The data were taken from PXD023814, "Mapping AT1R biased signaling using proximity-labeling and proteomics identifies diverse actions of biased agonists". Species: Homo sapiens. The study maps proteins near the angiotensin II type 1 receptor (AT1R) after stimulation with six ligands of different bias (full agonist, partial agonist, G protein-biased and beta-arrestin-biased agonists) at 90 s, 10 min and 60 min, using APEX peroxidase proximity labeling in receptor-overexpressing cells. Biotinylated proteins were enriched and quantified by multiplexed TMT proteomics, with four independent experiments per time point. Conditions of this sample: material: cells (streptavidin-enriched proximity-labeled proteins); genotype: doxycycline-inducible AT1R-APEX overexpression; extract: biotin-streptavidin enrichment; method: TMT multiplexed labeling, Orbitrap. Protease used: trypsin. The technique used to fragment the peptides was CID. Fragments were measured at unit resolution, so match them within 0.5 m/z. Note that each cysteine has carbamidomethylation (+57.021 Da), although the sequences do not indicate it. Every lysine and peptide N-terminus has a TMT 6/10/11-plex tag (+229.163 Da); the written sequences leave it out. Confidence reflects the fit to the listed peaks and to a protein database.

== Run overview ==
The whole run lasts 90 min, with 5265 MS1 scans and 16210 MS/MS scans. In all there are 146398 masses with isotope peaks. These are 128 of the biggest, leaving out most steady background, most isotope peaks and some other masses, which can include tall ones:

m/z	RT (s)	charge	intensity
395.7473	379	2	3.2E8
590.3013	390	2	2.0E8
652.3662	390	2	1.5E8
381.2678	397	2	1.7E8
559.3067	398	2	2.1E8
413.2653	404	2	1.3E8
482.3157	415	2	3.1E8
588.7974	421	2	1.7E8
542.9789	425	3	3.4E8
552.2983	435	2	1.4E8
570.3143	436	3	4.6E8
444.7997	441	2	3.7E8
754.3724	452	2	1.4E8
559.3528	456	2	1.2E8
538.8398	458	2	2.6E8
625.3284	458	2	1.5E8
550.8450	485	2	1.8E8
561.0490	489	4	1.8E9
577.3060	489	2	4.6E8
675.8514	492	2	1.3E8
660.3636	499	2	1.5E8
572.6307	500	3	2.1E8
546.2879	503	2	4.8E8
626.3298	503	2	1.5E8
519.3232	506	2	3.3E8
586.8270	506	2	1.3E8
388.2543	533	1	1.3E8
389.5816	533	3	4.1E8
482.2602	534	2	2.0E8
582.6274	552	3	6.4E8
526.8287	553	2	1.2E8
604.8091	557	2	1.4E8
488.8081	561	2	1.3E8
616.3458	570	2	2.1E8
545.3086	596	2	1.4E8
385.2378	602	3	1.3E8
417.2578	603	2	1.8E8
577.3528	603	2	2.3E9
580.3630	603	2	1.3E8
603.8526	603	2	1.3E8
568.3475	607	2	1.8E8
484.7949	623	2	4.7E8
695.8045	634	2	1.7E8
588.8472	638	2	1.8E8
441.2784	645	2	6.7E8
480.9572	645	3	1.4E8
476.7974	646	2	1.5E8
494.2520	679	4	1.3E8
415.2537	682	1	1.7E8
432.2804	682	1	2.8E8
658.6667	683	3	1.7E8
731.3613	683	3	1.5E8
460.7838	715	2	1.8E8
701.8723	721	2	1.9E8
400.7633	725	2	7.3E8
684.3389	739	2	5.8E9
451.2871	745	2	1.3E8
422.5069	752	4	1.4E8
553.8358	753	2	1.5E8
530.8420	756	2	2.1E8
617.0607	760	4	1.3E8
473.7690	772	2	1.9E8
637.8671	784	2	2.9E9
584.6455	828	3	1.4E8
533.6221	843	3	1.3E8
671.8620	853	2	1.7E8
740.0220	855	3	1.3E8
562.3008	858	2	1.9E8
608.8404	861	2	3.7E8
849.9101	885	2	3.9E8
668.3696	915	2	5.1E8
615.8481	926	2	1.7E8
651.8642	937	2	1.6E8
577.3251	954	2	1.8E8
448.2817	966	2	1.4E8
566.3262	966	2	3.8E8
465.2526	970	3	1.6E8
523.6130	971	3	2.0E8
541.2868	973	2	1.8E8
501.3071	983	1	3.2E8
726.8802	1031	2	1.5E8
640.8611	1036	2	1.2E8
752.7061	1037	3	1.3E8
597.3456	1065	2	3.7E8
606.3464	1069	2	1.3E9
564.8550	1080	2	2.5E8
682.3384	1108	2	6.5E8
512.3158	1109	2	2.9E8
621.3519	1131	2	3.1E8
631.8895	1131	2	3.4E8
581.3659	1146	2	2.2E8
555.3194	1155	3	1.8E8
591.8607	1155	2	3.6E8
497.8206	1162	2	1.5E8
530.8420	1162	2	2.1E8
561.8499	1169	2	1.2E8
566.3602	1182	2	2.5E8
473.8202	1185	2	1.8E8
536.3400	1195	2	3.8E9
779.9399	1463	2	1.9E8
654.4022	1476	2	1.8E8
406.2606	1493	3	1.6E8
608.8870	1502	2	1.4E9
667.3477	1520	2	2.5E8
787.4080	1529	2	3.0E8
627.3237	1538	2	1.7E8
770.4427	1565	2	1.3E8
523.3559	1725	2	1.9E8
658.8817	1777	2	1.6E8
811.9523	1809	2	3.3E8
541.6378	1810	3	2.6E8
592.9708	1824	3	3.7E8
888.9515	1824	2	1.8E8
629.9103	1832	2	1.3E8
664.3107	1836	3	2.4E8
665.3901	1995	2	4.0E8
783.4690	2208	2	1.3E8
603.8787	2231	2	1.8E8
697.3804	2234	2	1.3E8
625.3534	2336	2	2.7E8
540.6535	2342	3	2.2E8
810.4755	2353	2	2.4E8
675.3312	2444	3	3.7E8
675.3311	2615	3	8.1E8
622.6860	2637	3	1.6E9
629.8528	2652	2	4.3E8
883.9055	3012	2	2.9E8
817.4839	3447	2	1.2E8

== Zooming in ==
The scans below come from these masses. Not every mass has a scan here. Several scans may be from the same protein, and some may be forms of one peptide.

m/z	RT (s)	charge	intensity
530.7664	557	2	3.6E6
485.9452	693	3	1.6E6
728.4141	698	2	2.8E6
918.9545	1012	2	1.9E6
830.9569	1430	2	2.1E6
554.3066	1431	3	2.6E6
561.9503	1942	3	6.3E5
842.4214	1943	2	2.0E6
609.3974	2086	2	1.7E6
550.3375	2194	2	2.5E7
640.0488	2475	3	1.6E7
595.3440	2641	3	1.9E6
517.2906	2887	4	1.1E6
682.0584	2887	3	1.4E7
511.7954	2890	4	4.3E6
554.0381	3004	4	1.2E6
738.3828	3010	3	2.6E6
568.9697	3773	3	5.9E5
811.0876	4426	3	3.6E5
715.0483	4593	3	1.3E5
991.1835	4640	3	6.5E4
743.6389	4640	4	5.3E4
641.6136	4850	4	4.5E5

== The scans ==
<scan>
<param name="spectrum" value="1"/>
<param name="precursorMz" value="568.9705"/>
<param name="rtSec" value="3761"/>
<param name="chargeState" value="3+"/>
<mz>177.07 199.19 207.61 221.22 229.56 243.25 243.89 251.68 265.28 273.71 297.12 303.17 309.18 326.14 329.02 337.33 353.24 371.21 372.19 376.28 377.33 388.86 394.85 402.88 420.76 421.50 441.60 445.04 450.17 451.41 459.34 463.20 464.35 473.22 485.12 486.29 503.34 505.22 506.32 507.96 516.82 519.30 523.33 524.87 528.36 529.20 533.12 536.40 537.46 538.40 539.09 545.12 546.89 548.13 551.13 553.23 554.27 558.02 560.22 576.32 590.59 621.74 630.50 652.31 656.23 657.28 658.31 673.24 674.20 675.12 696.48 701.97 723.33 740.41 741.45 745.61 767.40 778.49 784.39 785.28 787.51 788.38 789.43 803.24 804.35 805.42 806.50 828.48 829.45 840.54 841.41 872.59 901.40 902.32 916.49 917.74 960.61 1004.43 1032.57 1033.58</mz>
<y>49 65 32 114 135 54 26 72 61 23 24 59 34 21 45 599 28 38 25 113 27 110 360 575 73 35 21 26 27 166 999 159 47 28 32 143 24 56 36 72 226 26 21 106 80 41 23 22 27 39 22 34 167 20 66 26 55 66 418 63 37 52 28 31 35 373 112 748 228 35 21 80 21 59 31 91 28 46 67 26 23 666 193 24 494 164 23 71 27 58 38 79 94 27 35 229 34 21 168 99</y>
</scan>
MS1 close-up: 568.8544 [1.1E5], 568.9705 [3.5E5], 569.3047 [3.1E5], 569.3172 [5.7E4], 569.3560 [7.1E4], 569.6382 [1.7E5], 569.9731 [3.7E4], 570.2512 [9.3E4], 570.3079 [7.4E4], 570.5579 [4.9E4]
Candidate sequences:
#1 GLQEFLDPLCQR (prob. 99%)
From: Afadin (AFDN, P55196)
Ion assignments: 303.17 y2, 463.20 y3, 576.32 y4, 673.24 y5, 337.33 y5^2+, 788.38 y6, 394.85 y6^2+, 901.40 y7, 451.41 y7^2+, 524.87 y8^2+, 528.36 b3, 657.28 b4, 804.35 b5, 402.88 b5^2+, 917.74 b6, 459.34 b6^2+, 1032.57 b7, 516.82 b7^2+, 464.35 y3 isotope, 658.31 b4 isotope, 674.20 y5 isotope, 789.43 y6 isotope, 805.42 b5 isotope, 902.32 y7 isotope, 1033.58 b7 isotope

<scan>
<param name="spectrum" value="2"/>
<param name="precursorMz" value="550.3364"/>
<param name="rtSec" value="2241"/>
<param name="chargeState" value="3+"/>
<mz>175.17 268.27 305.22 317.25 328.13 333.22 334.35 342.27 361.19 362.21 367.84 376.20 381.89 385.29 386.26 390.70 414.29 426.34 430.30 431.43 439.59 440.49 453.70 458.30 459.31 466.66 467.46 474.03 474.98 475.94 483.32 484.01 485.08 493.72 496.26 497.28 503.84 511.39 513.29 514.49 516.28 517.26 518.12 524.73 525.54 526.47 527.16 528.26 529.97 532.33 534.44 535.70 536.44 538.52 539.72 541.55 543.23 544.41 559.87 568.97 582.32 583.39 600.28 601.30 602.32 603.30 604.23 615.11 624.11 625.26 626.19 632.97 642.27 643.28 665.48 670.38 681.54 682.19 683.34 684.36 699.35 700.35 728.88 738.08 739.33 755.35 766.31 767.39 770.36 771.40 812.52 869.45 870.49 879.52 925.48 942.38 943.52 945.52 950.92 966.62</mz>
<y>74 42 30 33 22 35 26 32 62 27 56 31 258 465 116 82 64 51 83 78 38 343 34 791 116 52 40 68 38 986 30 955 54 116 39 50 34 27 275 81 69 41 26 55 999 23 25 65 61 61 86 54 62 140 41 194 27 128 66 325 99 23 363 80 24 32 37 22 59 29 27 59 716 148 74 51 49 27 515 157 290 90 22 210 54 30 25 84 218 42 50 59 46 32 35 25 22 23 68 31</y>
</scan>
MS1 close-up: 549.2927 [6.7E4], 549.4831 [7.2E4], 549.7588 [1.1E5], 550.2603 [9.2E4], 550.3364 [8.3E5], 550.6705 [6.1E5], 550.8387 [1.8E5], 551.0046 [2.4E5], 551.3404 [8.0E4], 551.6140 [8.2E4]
Candidate sequences:
#1 AIPATPVAVSQPIR (prob. 99%)
From: Afadin (AFDN, P55196)
Ion assignments: 385.29 y3, 513.29 y4, 600.28 y5, 699.35 y6, 770.36 y7, 869.45 y8, 484.01 y9^2+, 534.44 y10^2+, 414.29 b2, 511.39 b3, 582.32 b4, 683.34 b5, 390.70 b6^2+, 879.52 b7, 440.49 b7^2+, 475.94 b8^2+, 525.54 b9^2+, 568.97 b10^2+, 738.08 b13^2+, 483.32 a3, 544.41 prec-18^3+, 583.39 b4 isotope, 601.30 y5 isotope, 684.36 b5 isotope, 700.35 y6 isotope, 771.40 y7 isotope

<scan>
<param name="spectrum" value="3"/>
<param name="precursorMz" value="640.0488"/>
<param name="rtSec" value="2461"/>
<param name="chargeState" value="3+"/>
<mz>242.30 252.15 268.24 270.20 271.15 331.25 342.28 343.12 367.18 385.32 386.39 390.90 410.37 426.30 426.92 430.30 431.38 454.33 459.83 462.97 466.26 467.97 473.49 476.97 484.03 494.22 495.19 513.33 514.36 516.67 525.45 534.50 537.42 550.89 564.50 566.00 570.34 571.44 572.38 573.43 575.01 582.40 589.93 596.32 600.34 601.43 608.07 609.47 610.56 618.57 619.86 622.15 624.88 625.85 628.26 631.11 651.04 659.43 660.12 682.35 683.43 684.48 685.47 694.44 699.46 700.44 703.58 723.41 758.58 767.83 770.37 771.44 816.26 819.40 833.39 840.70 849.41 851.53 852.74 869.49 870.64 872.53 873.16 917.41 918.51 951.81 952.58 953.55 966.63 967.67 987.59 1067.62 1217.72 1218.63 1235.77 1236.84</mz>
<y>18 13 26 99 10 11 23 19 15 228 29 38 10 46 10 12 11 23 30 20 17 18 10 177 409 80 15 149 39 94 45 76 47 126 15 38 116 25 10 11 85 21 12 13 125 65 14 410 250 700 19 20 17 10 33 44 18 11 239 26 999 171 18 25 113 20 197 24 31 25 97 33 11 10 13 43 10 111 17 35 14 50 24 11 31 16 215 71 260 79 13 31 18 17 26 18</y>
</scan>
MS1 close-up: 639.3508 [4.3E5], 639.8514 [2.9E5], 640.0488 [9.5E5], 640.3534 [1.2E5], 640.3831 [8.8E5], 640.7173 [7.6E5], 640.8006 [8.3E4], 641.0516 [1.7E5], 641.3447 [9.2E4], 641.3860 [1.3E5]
Compared with scan 2, this peptide measures about 269.14 Da heavier. Recurring here: scan 2's y3, y4, y5, y6, y7, y8, y9^2+ and y10^2+. Shifted by that mass, divided by the ion's charge: that scan's b2 to 683.43 (b5 here), b4 to 851.53 (b7 here), b5 to 952.58 (b8 here), b7^2+ to 575.01 (b10^2+ here), b9^2+ to 660.12 (b12^2+ here).
Candidate sequences:
#1 TPAAIPATPVAVSQPIR (prob. 99%)
From: Afadin (AFDN, P55196)
Ion assignments: 385.32 y3, 513.33 y4, 600.34 y5, 699.46 y6, 770.37 y7, 869.49 y8, 966.63 y9, 484.03 y9^2+, 1067.62 y10, 534.50 y10^2+, 1235.77 y12, 618.57 y12^2+, 570.34 b4, 683.43 b5, 851.53 b7, 952.58 b8, 476.97 b8^2+, 575.01 b10^2+, 660.12 b12^2+, 703.58 b13^2+, 872.53 b16^2+, 270.20 y2-18, 582.40 y5-18, 682.35 y6-17, 609.47 y12-18^2+, 566.00 b10-18^2+, 694.44 b13-18^2+, 758.58 b14-18^2+, 386.39 y3 isotope, 514.36 y4 isotope, 571.44 b4 isotope, 684.48 b5 isotope, 700.44 y6 isotope, 771.44 y7 isotope, 870.64 y8 isotope, 953.55 b8 isotope, 967.67 y9 isotope, 1236.84 y12 isotope

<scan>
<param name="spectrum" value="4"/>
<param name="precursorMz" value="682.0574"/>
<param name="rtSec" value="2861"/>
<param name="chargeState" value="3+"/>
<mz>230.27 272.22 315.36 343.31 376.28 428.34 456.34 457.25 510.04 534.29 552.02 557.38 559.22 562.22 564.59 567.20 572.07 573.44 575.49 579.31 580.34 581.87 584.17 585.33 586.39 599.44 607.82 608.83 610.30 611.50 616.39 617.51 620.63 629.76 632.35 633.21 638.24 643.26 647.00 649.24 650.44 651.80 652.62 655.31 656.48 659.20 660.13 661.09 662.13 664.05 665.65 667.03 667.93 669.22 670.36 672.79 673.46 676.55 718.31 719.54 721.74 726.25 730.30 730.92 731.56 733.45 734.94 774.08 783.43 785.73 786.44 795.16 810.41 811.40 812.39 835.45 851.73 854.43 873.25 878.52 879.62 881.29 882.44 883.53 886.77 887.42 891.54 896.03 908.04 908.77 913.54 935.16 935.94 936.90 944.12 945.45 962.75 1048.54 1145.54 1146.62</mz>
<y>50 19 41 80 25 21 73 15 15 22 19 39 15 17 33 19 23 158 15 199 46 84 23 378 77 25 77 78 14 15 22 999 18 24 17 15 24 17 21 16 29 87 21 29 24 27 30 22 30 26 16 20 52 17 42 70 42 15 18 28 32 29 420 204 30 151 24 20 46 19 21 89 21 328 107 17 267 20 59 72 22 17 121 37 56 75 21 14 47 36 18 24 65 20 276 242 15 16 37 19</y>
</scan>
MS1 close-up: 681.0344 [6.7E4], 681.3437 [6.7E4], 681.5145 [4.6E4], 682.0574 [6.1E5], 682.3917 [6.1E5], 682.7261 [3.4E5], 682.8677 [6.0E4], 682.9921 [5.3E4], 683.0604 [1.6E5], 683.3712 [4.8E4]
Candidate sequences:
#1 LLEPEAPGLCRPPLPR (prob. 99%)
From: Afadin (AFDN, P55196)
Ion assignments: 579.31 y5, 581.87 y10^2+, 617.51 y11^2+, 730.30 y13^2+, 795.16 y14^2+, 851.73 y15^2+, 343.31 b1, 456.34 b2, 585.33 b3, 811.40 b5, 882.44 b6, 655.31 b10^2+, 733.45 b11^2+, 573.44 y10-17^2+, 428.34 a2, 557.38 a3, 457.25 b2 isotope, 580.34 y5 isotope, 586.39 b3 isotope, 812.39 b5 isotope, 883.53 b6 isotope

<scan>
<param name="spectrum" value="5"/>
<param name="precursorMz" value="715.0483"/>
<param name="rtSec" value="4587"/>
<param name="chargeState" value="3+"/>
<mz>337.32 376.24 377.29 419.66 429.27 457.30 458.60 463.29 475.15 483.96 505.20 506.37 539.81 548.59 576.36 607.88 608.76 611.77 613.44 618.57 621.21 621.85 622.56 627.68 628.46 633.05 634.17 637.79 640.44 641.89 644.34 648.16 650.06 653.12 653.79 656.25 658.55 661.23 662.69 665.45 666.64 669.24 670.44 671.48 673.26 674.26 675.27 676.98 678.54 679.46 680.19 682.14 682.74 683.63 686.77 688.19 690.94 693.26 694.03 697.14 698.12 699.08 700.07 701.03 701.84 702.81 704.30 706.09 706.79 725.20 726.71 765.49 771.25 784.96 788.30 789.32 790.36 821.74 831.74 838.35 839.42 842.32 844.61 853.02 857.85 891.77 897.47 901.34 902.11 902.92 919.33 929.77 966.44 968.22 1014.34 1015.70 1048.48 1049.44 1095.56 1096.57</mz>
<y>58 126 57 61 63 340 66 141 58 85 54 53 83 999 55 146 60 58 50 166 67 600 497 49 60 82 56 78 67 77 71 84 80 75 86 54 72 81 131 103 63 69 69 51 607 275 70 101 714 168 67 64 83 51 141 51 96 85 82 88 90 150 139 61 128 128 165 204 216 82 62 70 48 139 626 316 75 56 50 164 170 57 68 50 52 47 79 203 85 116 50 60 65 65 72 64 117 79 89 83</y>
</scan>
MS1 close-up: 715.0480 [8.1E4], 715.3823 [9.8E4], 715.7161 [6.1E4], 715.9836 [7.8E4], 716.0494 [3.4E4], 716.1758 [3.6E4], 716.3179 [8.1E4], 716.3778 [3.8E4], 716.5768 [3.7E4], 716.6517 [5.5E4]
Relative to scan 1, this peptide measures about 438.23 Da heavier. The peaks in common include that scan's y3, y4, y5, y6 and y7. Shifted by that mass, divided by the ion's charge: scan 1's b3 to 966.44 (b7 here), b4 to 1095.56 (b8 here), b5^2+ to 621.85 (b9^2+ here), b6^2+ to 678.54 (b10^2+ here).
Candidate sequences:
#1 NIPNGLQEFLDPLCQR (prob. 90%)
From: Afadin (AFDN, P55196)
Ion assignments: 463.29 y3, 576.36 y4, 673.26 y5, 788.30 y6, 901.34 y7, 1048.48 y8, 653.79 y10^2+, 457.30 b2, 725.20 b5, 838.35 b6, 966.44 b7, 1095.56 b8, 548.59 b8^2+, 621.85 b9^2+, 678.54 b10^2+, 429.27 a2, 674.26 y5 isotope, 789.32 y6 isotope, 1049.44 y8 isotope

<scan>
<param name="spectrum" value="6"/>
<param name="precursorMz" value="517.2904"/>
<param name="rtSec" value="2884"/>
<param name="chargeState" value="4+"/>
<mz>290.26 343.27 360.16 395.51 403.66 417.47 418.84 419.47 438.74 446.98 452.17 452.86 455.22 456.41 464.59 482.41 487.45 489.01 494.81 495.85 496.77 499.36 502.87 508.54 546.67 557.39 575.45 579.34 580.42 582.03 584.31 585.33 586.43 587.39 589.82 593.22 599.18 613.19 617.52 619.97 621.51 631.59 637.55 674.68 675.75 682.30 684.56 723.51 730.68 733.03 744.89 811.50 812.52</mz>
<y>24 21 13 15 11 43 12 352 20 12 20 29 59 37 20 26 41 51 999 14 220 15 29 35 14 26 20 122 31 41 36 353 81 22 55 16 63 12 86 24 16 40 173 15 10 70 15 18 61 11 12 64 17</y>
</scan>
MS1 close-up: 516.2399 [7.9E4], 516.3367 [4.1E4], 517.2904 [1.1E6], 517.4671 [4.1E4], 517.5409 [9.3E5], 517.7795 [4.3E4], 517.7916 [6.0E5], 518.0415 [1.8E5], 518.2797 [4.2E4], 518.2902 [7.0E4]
Candidate sequences: no reliable match

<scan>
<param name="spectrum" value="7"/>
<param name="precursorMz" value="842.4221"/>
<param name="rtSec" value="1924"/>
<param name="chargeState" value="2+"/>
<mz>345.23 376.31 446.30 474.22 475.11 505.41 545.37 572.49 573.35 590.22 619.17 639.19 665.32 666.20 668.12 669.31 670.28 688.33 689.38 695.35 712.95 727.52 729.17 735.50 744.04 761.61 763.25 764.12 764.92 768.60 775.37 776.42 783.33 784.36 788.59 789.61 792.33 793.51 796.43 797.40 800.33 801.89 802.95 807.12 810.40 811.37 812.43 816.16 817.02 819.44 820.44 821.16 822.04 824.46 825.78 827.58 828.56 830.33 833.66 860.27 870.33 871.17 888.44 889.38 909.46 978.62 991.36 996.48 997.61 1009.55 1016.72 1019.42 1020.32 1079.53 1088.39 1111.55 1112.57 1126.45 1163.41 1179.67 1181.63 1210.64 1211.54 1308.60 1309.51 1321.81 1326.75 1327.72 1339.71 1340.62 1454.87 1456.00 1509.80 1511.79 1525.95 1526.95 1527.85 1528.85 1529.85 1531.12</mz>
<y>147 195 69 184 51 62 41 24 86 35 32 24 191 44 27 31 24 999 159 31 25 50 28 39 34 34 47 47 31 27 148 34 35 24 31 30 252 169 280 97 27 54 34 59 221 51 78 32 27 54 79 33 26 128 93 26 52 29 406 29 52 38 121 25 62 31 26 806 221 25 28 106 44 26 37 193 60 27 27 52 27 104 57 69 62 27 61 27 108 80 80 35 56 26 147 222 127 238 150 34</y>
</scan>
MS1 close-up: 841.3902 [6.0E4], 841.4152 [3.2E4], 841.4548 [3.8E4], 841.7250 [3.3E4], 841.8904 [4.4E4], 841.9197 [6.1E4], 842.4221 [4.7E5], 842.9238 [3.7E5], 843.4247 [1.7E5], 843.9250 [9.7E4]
Candidate sequences:
#1 DEVDSLMCEK (prob. 99%)
From: Serine/threonine-protein kinase N2 (PKN2, Q16513)
Ion assignments: 376.31 y1, 505.41 y2, 665.32 y3, 796.43 y4, 909.46 y5, 996.48 y6, 1111.55 y7, 1210.64 y8, 1339.71 y9, 345.23 b1, 474.22 b2, 573.35 b3, 688.33 b4, 775.37 b5, 888.44 b6, 1019.42 b7, 1179.67 b8, 1308.60 b9, 545.37 a3, 833.66 prec-18^2+, 475.11 b2 isotope, 666.20 y3 isotope, 689.38 b4 isotope, 776.42 b5 isotope, 797.40 y4 isotope, 889.38 b6 isotope, 997.61 y6 isotope, 1020.32 b7 isotope, 1112.57 y7 isotope, 1211.54 y8 isotope, 1309.51 b9 isotope, 1340.62 y9 isotope

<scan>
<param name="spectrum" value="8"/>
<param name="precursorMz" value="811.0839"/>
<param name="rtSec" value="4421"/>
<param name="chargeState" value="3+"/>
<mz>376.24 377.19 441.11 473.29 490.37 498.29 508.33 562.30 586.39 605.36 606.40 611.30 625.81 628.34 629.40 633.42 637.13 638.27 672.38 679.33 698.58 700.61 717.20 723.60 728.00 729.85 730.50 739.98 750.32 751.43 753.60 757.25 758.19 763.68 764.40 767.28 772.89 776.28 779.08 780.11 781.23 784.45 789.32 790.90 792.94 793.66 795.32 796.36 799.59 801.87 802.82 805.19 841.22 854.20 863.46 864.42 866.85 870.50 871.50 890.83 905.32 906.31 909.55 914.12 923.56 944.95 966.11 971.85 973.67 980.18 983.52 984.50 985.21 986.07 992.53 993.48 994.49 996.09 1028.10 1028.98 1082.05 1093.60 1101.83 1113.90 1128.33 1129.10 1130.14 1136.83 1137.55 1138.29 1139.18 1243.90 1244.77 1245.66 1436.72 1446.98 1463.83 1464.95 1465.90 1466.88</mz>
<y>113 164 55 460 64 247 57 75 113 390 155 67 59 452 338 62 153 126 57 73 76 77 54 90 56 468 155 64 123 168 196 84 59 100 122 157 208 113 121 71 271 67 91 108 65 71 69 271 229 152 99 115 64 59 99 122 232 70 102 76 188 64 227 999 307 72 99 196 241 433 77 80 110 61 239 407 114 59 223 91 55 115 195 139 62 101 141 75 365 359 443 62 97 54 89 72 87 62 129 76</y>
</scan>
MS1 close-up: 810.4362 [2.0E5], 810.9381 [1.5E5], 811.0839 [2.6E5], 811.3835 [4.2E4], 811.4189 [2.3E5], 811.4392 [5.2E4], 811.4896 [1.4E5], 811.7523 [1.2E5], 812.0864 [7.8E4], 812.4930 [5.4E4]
Candidate sequences:
#1 FLDGNEMTLADCNLLPK and a sodium ion in place of a proton (+21.982 Da), position not fixed by the fragments (prob. 90%)
From: Chloride intracellular channel protein 4 (CLIC4, Q9Y696)
Ion assignments: 376.24 y1, 473.29 y2, 586.39 y3, 973.67 y6, 698.58 y10^2+, 914.12 y14^2+, 971.85 y15^2+, 1028.10 y16^2+, 377.19 b1, 490.37 b2, 605.36 b3, 776.28 b5, 1137.55 b8, 625.81 b9^2+, 729.85 b11^2+, 866.85 b13^2+, 923.56 b14^2+, 980.18 b15^2+, 1093.60 y7-17, 805.19 prec-18^3+, 606.40 b3 isotope

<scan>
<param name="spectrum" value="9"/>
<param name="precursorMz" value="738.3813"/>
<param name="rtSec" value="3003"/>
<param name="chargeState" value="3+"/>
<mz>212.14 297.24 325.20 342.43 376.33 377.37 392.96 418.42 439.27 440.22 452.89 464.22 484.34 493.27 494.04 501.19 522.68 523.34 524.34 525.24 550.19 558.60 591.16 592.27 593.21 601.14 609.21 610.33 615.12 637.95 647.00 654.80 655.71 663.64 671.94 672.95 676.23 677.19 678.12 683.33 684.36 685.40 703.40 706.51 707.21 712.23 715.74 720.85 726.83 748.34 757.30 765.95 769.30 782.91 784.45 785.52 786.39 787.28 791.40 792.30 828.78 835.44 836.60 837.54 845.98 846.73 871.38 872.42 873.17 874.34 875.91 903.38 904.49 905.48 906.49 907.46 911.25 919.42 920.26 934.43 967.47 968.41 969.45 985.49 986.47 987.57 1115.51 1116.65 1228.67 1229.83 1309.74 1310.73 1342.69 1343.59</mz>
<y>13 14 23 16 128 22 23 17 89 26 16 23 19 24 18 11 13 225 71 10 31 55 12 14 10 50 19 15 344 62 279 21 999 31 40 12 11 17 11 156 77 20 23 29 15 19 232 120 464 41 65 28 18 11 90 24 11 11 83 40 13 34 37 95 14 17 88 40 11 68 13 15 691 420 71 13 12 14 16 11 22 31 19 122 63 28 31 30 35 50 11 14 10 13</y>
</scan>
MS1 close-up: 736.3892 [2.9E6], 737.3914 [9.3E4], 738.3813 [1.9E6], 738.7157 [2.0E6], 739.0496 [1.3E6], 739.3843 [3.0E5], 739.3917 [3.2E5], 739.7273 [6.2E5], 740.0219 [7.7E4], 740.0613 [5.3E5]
Candidate sequences:
#1 YAPDDIPNINSTCFK (prob. 99%)
From: Afadin (AFDN, P55196)
Ion assignments: 376.33 y1, 523.34 y2, 683.33 y3, 784.45 y4, 871.38 y5, 985.49 y6, 493.27 y6^2+, 655.71 y9^2+, 464.22 b2, 791.40 b5, 904.49 b6, 1115.51 b8, 1228.67 b9, 615.12 b9^2+, 671.94 b10^2+, 715.74 b11^2+, 765.95 b12^2+, 967.47 y6-18, 968.41 y6-17, 706.51 b11-18^2+, 377.37 y1 isotope, 524.34 y2 isotope, 684.36 y3 isotope, 785.52 y4 isotope, 792.30 b5 isotope, 872.42 y5 isotope, 905.48 b6 isotope, 969.45 y6-17 isotope, 986.47 y6 isotope

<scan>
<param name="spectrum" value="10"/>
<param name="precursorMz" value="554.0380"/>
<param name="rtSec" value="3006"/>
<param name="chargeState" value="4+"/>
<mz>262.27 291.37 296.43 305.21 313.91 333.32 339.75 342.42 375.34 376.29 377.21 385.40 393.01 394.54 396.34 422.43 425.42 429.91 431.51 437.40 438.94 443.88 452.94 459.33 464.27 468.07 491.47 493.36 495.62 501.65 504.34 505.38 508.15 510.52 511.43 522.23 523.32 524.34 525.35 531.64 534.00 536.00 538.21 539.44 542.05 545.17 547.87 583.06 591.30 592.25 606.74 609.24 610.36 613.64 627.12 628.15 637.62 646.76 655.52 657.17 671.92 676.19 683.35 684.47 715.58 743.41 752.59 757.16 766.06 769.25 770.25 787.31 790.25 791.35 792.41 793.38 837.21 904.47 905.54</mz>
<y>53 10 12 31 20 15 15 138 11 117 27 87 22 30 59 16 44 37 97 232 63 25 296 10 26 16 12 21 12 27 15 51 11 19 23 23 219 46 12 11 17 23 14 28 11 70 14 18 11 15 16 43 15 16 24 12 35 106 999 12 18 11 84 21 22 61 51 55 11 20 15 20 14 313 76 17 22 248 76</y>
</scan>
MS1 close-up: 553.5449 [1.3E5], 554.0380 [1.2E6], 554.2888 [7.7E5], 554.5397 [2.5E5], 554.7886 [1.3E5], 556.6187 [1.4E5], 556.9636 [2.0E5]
The same neutral mass as scan 9, at another charge and at about the same time. Shared peaks include that scan's b2, b5, b6, y1, y2, y3 and y9^2+.
Candidate sequences:
#1 YAPDDIPNINSTCFK (prob. 99%)
From: Afadin (AFDN, P55196)
Ion assignments: 376.29 y1, 523.32 y2, 683.35 y3, 342.42 y3^2+, 655.52 y9^2+, 464.27 b2, 791.35 b5, 904.47 b6, 452.94 b6^2+, 646.76 y9-17^2+ or y9-18^2+, 377.21 y1 isotope, 524.34 y2 isotope, 684.47 y3 isotope, 792.41 b5 isotope, 905.54 b6 isotope

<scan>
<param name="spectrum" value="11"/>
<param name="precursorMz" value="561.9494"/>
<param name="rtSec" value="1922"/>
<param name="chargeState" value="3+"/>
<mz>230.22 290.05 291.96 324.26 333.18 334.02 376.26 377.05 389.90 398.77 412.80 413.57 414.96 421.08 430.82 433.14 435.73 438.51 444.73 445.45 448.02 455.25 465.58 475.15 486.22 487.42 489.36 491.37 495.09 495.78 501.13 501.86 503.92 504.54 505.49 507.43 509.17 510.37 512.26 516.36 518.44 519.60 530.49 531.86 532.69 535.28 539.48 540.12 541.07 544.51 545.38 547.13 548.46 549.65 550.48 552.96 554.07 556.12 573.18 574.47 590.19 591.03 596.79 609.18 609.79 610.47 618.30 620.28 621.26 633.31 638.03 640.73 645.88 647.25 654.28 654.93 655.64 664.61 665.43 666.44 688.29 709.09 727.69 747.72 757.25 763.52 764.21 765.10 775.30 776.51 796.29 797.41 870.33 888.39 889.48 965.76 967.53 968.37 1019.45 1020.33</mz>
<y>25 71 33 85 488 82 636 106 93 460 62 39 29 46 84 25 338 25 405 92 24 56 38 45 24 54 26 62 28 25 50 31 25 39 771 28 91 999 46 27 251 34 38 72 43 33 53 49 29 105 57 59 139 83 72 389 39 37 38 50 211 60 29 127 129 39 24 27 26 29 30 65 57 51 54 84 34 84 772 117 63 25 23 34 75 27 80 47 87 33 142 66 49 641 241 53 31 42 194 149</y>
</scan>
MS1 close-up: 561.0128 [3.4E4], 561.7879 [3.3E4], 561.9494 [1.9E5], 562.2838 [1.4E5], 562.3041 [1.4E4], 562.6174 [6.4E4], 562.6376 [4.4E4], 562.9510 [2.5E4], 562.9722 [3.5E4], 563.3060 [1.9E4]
The same neutral mass as scan 7, in a different charge state and at about the same time. Recurring here: that scan's b4, b5, b6, b7, y1, y2, y3 and y4.
Candidate sequences:
#1 DEVDSLMCEK (prob. 99%)
From: Serine/threonine-protein kinase N2 (PKN2, Q16513)
Ion assignments: 376.26 y1, 505.49 y2, 665.43 y3, 333.18 y3^2+, 796.29 y4, 398.77 y4^2+, 688.29 b4, 775.30 b5, 888.39 b6, 444.73 b6^2+, 1019.45 b7, 510.37 b7^2+, 590.19 b8^2+, 654.93 b9^2+, 435.73 b6-18^2+, 666.44 y3 isotope, 797.41 y4 isotope, 889.48 b6 isotope, 1020.33 b7 isotope

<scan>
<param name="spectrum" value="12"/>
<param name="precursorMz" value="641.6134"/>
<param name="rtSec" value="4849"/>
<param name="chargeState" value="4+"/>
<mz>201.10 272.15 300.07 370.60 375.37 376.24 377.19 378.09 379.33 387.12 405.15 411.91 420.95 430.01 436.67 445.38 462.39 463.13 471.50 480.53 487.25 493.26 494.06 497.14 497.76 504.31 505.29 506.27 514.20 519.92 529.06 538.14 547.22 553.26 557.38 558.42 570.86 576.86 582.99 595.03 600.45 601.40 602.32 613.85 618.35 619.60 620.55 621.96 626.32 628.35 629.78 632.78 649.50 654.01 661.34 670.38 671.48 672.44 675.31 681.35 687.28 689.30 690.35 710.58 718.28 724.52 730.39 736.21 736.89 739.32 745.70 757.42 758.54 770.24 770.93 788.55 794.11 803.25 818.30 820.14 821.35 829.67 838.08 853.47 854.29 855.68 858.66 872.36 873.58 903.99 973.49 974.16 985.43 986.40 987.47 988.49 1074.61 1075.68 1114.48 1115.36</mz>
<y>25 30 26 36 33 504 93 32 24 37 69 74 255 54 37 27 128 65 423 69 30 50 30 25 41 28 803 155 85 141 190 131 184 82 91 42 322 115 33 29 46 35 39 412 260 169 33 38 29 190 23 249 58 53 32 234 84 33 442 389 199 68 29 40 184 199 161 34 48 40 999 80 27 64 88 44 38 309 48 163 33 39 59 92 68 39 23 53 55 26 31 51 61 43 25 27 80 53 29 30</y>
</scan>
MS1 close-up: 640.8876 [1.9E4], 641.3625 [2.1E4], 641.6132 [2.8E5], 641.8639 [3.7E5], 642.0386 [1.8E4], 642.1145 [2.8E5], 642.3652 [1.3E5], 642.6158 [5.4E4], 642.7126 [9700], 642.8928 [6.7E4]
Candidate sequences:
#1 TILLSTTDPADFAVAEALEK (prob. 99%)
From: Afadin (AFDN, P55196)
Ion assignments: 376.24 y1, 505.29 y2, 618.35 y3, 689.30 y4, 818.30 y5, 988.49 y7, 661.34 y10^2+, 745.70 y12^2+, 803.25 y13^2+, 853.47 y14^2+, 903.99 y15^2+, 557.38 b3, 670.38 b4, 757.42 b5, 858.66 b6, 1074.61 b8, 377.19 y1 isotope, 506.27 y2 isotope, 558.42 b3 isotope, 671.48 b4 isotope, 690.35 y4 isotope, 758.54 b5 isotope, 1075.68 b8 isotope

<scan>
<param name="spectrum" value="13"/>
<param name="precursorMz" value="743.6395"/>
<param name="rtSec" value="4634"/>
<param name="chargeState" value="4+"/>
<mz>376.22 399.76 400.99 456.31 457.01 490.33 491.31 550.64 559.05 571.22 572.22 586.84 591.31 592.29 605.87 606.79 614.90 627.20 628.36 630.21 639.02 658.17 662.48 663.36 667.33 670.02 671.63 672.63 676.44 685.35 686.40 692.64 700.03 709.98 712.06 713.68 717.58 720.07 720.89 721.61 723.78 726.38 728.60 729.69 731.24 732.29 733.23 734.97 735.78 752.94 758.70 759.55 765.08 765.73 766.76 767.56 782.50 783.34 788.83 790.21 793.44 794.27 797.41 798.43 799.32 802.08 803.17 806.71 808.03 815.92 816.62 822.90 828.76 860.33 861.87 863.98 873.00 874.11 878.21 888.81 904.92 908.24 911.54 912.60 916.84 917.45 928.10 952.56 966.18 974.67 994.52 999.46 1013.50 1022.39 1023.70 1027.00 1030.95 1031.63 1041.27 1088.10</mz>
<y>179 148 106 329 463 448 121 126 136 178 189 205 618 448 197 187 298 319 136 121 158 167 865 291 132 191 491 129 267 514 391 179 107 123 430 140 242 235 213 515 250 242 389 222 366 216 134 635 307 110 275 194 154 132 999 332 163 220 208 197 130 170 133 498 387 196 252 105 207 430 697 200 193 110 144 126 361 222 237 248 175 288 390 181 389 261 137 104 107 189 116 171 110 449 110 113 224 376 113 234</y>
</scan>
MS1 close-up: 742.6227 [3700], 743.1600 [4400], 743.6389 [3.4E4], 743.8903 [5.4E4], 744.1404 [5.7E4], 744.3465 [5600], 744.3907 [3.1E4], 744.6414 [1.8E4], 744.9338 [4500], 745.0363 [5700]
Candidate sequences:
#1 VENILLNDGGNYVLCDFGSATNK (prob. 99%)
From: BMP-2-inducible protein kinase (BMP2K, Q9NSY1)
Ion assignments: 376.22 y1, 490.33 y2, 591.31 y3, 662.48 y4, 916.84 y15^2+, 1030.95 y17^2+, 572.22 b3, 685.35 b4, 798.43 b5, 911.54 b6, 766.76 b12^2+, 815.92 b13^2+, 952.56 b15^2+, 667.33 b4-18, 491.31 y2 isotope, 663.36 y4 isotope, 912.60 b6 isotope

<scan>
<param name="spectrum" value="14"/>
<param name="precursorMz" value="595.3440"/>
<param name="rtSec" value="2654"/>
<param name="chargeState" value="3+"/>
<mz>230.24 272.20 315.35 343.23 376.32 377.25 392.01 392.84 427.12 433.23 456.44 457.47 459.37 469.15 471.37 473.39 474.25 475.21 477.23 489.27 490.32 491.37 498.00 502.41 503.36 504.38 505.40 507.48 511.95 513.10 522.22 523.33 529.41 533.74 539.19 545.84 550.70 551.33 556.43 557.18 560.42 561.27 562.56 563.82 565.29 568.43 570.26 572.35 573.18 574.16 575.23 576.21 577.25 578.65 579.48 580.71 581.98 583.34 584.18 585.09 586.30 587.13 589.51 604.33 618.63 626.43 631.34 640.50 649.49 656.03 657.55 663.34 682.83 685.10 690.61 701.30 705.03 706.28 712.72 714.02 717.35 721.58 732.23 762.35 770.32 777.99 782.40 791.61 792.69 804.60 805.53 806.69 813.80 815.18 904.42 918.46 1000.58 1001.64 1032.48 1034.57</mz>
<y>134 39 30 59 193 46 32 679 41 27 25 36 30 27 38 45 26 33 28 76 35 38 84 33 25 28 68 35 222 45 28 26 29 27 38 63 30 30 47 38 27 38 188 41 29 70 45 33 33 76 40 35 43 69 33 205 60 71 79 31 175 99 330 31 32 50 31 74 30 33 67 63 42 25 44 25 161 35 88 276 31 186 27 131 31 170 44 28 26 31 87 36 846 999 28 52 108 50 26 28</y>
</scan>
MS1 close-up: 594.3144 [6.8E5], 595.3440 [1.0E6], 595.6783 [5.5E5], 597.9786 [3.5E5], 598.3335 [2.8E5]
Candidate sequences:
#1 LQLSVTEVGTEK plus a sodium ion in place of a proton (+21.982 Da), site not determined (prob. 40%)
#2 other (prob. 60%)
From: Afadin (AFDN, P55196), if the peptide is right
Ion assignments: 376.32 y1, 663.34 y4, 762.35 y5, 721.58 y11^2+, 343.23 b1, 471.37 b2, 770.32 b5, 511.95 b7^2+, 705.03 b11^2+, 580.71 b9-18^2+, 712.72 y11-18^2+ or y11-17^2+, 589.51 prec-18^3+, 377.25 y1 isotope

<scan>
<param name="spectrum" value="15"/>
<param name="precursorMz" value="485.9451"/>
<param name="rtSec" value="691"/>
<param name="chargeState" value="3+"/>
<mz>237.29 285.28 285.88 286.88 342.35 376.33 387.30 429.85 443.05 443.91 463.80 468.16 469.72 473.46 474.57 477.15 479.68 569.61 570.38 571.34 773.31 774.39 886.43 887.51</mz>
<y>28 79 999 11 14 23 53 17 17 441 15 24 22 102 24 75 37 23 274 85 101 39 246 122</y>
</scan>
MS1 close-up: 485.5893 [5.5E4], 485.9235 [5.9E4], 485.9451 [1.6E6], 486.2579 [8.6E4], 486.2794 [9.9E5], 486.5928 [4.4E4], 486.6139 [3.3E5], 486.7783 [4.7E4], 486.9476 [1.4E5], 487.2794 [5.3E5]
Candidate sequences:
#1 NENDAIPPK (prob. 99%)
From: Afadin (AFDN, P55196)
Ion assignments: 376.33 y1, 570.38 y3, 285.88 y3^2+, 773.31 b5, 387.30 b5^2+, 886.43 b6, 443.91 b6^2+, 473.46 y2 or b2, 571.34 y3 isotope, 774.39 b5 isotope, 887.51 b6 isotope

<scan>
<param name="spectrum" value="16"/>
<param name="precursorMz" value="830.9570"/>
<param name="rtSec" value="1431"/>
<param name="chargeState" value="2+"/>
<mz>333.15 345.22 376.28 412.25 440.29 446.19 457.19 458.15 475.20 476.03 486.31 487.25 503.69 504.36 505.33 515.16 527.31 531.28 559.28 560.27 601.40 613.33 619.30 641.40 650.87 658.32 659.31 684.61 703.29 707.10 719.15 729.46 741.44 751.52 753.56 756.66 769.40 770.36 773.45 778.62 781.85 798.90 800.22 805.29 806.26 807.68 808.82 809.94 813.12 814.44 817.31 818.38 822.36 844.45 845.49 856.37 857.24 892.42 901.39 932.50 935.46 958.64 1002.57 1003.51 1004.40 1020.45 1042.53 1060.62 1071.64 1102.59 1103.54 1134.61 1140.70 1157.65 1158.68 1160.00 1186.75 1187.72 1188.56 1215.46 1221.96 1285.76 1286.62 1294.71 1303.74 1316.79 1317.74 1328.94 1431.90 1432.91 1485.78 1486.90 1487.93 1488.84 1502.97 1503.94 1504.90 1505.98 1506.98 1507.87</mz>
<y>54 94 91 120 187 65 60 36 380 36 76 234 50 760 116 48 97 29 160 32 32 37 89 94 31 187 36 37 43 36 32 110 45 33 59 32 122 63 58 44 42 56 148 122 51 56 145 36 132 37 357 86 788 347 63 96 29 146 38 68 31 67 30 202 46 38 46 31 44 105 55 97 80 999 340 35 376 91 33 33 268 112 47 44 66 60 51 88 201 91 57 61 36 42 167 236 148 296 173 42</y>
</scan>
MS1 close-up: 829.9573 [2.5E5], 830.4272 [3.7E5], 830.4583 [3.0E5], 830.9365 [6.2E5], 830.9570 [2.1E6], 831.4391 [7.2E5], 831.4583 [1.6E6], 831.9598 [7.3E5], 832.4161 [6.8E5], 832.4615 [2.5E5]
Candidate sequences:
#1 PISNQSWDQK (prob. 99%)
From: Serine/threonine-protein kinase N2 (PKN2, Q16513)
Ion assignments: 376.28 y1, 504.36 y2, 619.30 y3, 805.29 y4, 892.42 y5, 1020.45 y6, 1134.61 y7, 440.29 b2, 527.31 b3, 641.40 b4, 769.40 b5, 856.37 b6, 1042.53 b7, 1157.65 b8, 1285.76 b9, 486.31 y2-18, 487.25 y2-17, 601.40 y3-18, 1002.57 y6-18, 1003.51 y6-17, 1316.79 y9-18, 751.52 b5-18, 1140.70 b8-17, 412.25 a2, 613.33 a4, 741.44 a5, 822.36 prec-18^2+, 505.33 y2 isotope, 770.36 b5 isotope, 806.26 y4 isotope, 857.24 b6 isotope, 1004.40 y6-17 isotope, 1158.68 b8 isotope, 1286.62 b9 isotope

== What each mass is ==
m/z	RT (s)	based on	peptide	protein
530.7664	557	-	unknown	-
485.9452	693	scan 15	NENDAIPPK	AFDN
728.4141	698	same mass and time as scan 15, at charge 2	NENDAIPPK	AFDN
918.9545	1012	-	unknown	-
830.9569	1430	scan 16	PISNQSWDQK	PKN2
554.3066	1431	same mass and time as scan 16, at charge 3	PISNQSWDQK	PKN2
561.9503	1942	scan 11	DEVDSLMCEK	PKN2
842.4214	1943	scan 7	DEVDSLMCEK	PKN2
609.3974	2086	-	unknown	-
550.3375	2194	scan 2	AIPATPVAVSQPIR	AFDN
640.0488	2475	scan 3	TPAAIPATPVAVSQPIR	AFDN
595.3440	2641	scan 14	LQLSVTEVGTEK with a sodium ion in place of a proton (+21.982 Da); the site is not settled (only a guess)	AFDN, if the peptide is right
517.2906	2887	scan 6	unknown	-
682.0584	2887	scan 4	LLEPEAPGLCRPPLPR	AFDN
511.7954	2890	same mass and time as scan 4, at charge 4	LLEPEAPGLCRPPLPR	AFDN
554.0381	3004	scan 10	YAPDDIPNINSTCFK	AFDN
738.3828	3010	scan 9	YAPDDIPNINSTCFK	AFDN
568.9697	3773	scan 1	GLQEFLDPLCQR	AFDN
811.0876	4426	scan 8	FLDGNEMTLADCNLLPK with a sodium ion in place of a proton (+21.982 Da) (unlocalised)	CLIC4
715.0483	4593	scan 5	NIPNGLQEFLDPLCQR	AFDN
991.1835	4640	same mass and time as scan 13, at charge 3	VENILLNDGGNYVLCDFGSATNK	BMP2K
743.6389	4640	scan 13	VENILLNDGGNYVLCDFGSATNK	BMP2K
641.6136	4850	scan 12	TILLSTTDPADFAVAEALEK	AFDN

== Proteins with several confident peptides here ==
- Scans 1, 2, 3, 4, 5, 9, 10, 12 and 15: 8 peptides of Afadin (AFDN, P55196). These scans cover residues 130-138, 265-284, 858-872, 947-962, 1345-1361 and 1675-1690 of its 1824 residues. Scan 14 may belong here too.
- Scans 7, 11 and 16: 2 peptides of Serine/threonine-protein kinase N2 (PKN2, Q16513). These scans cover residues 411-420 and 697-706 of its 984 residues.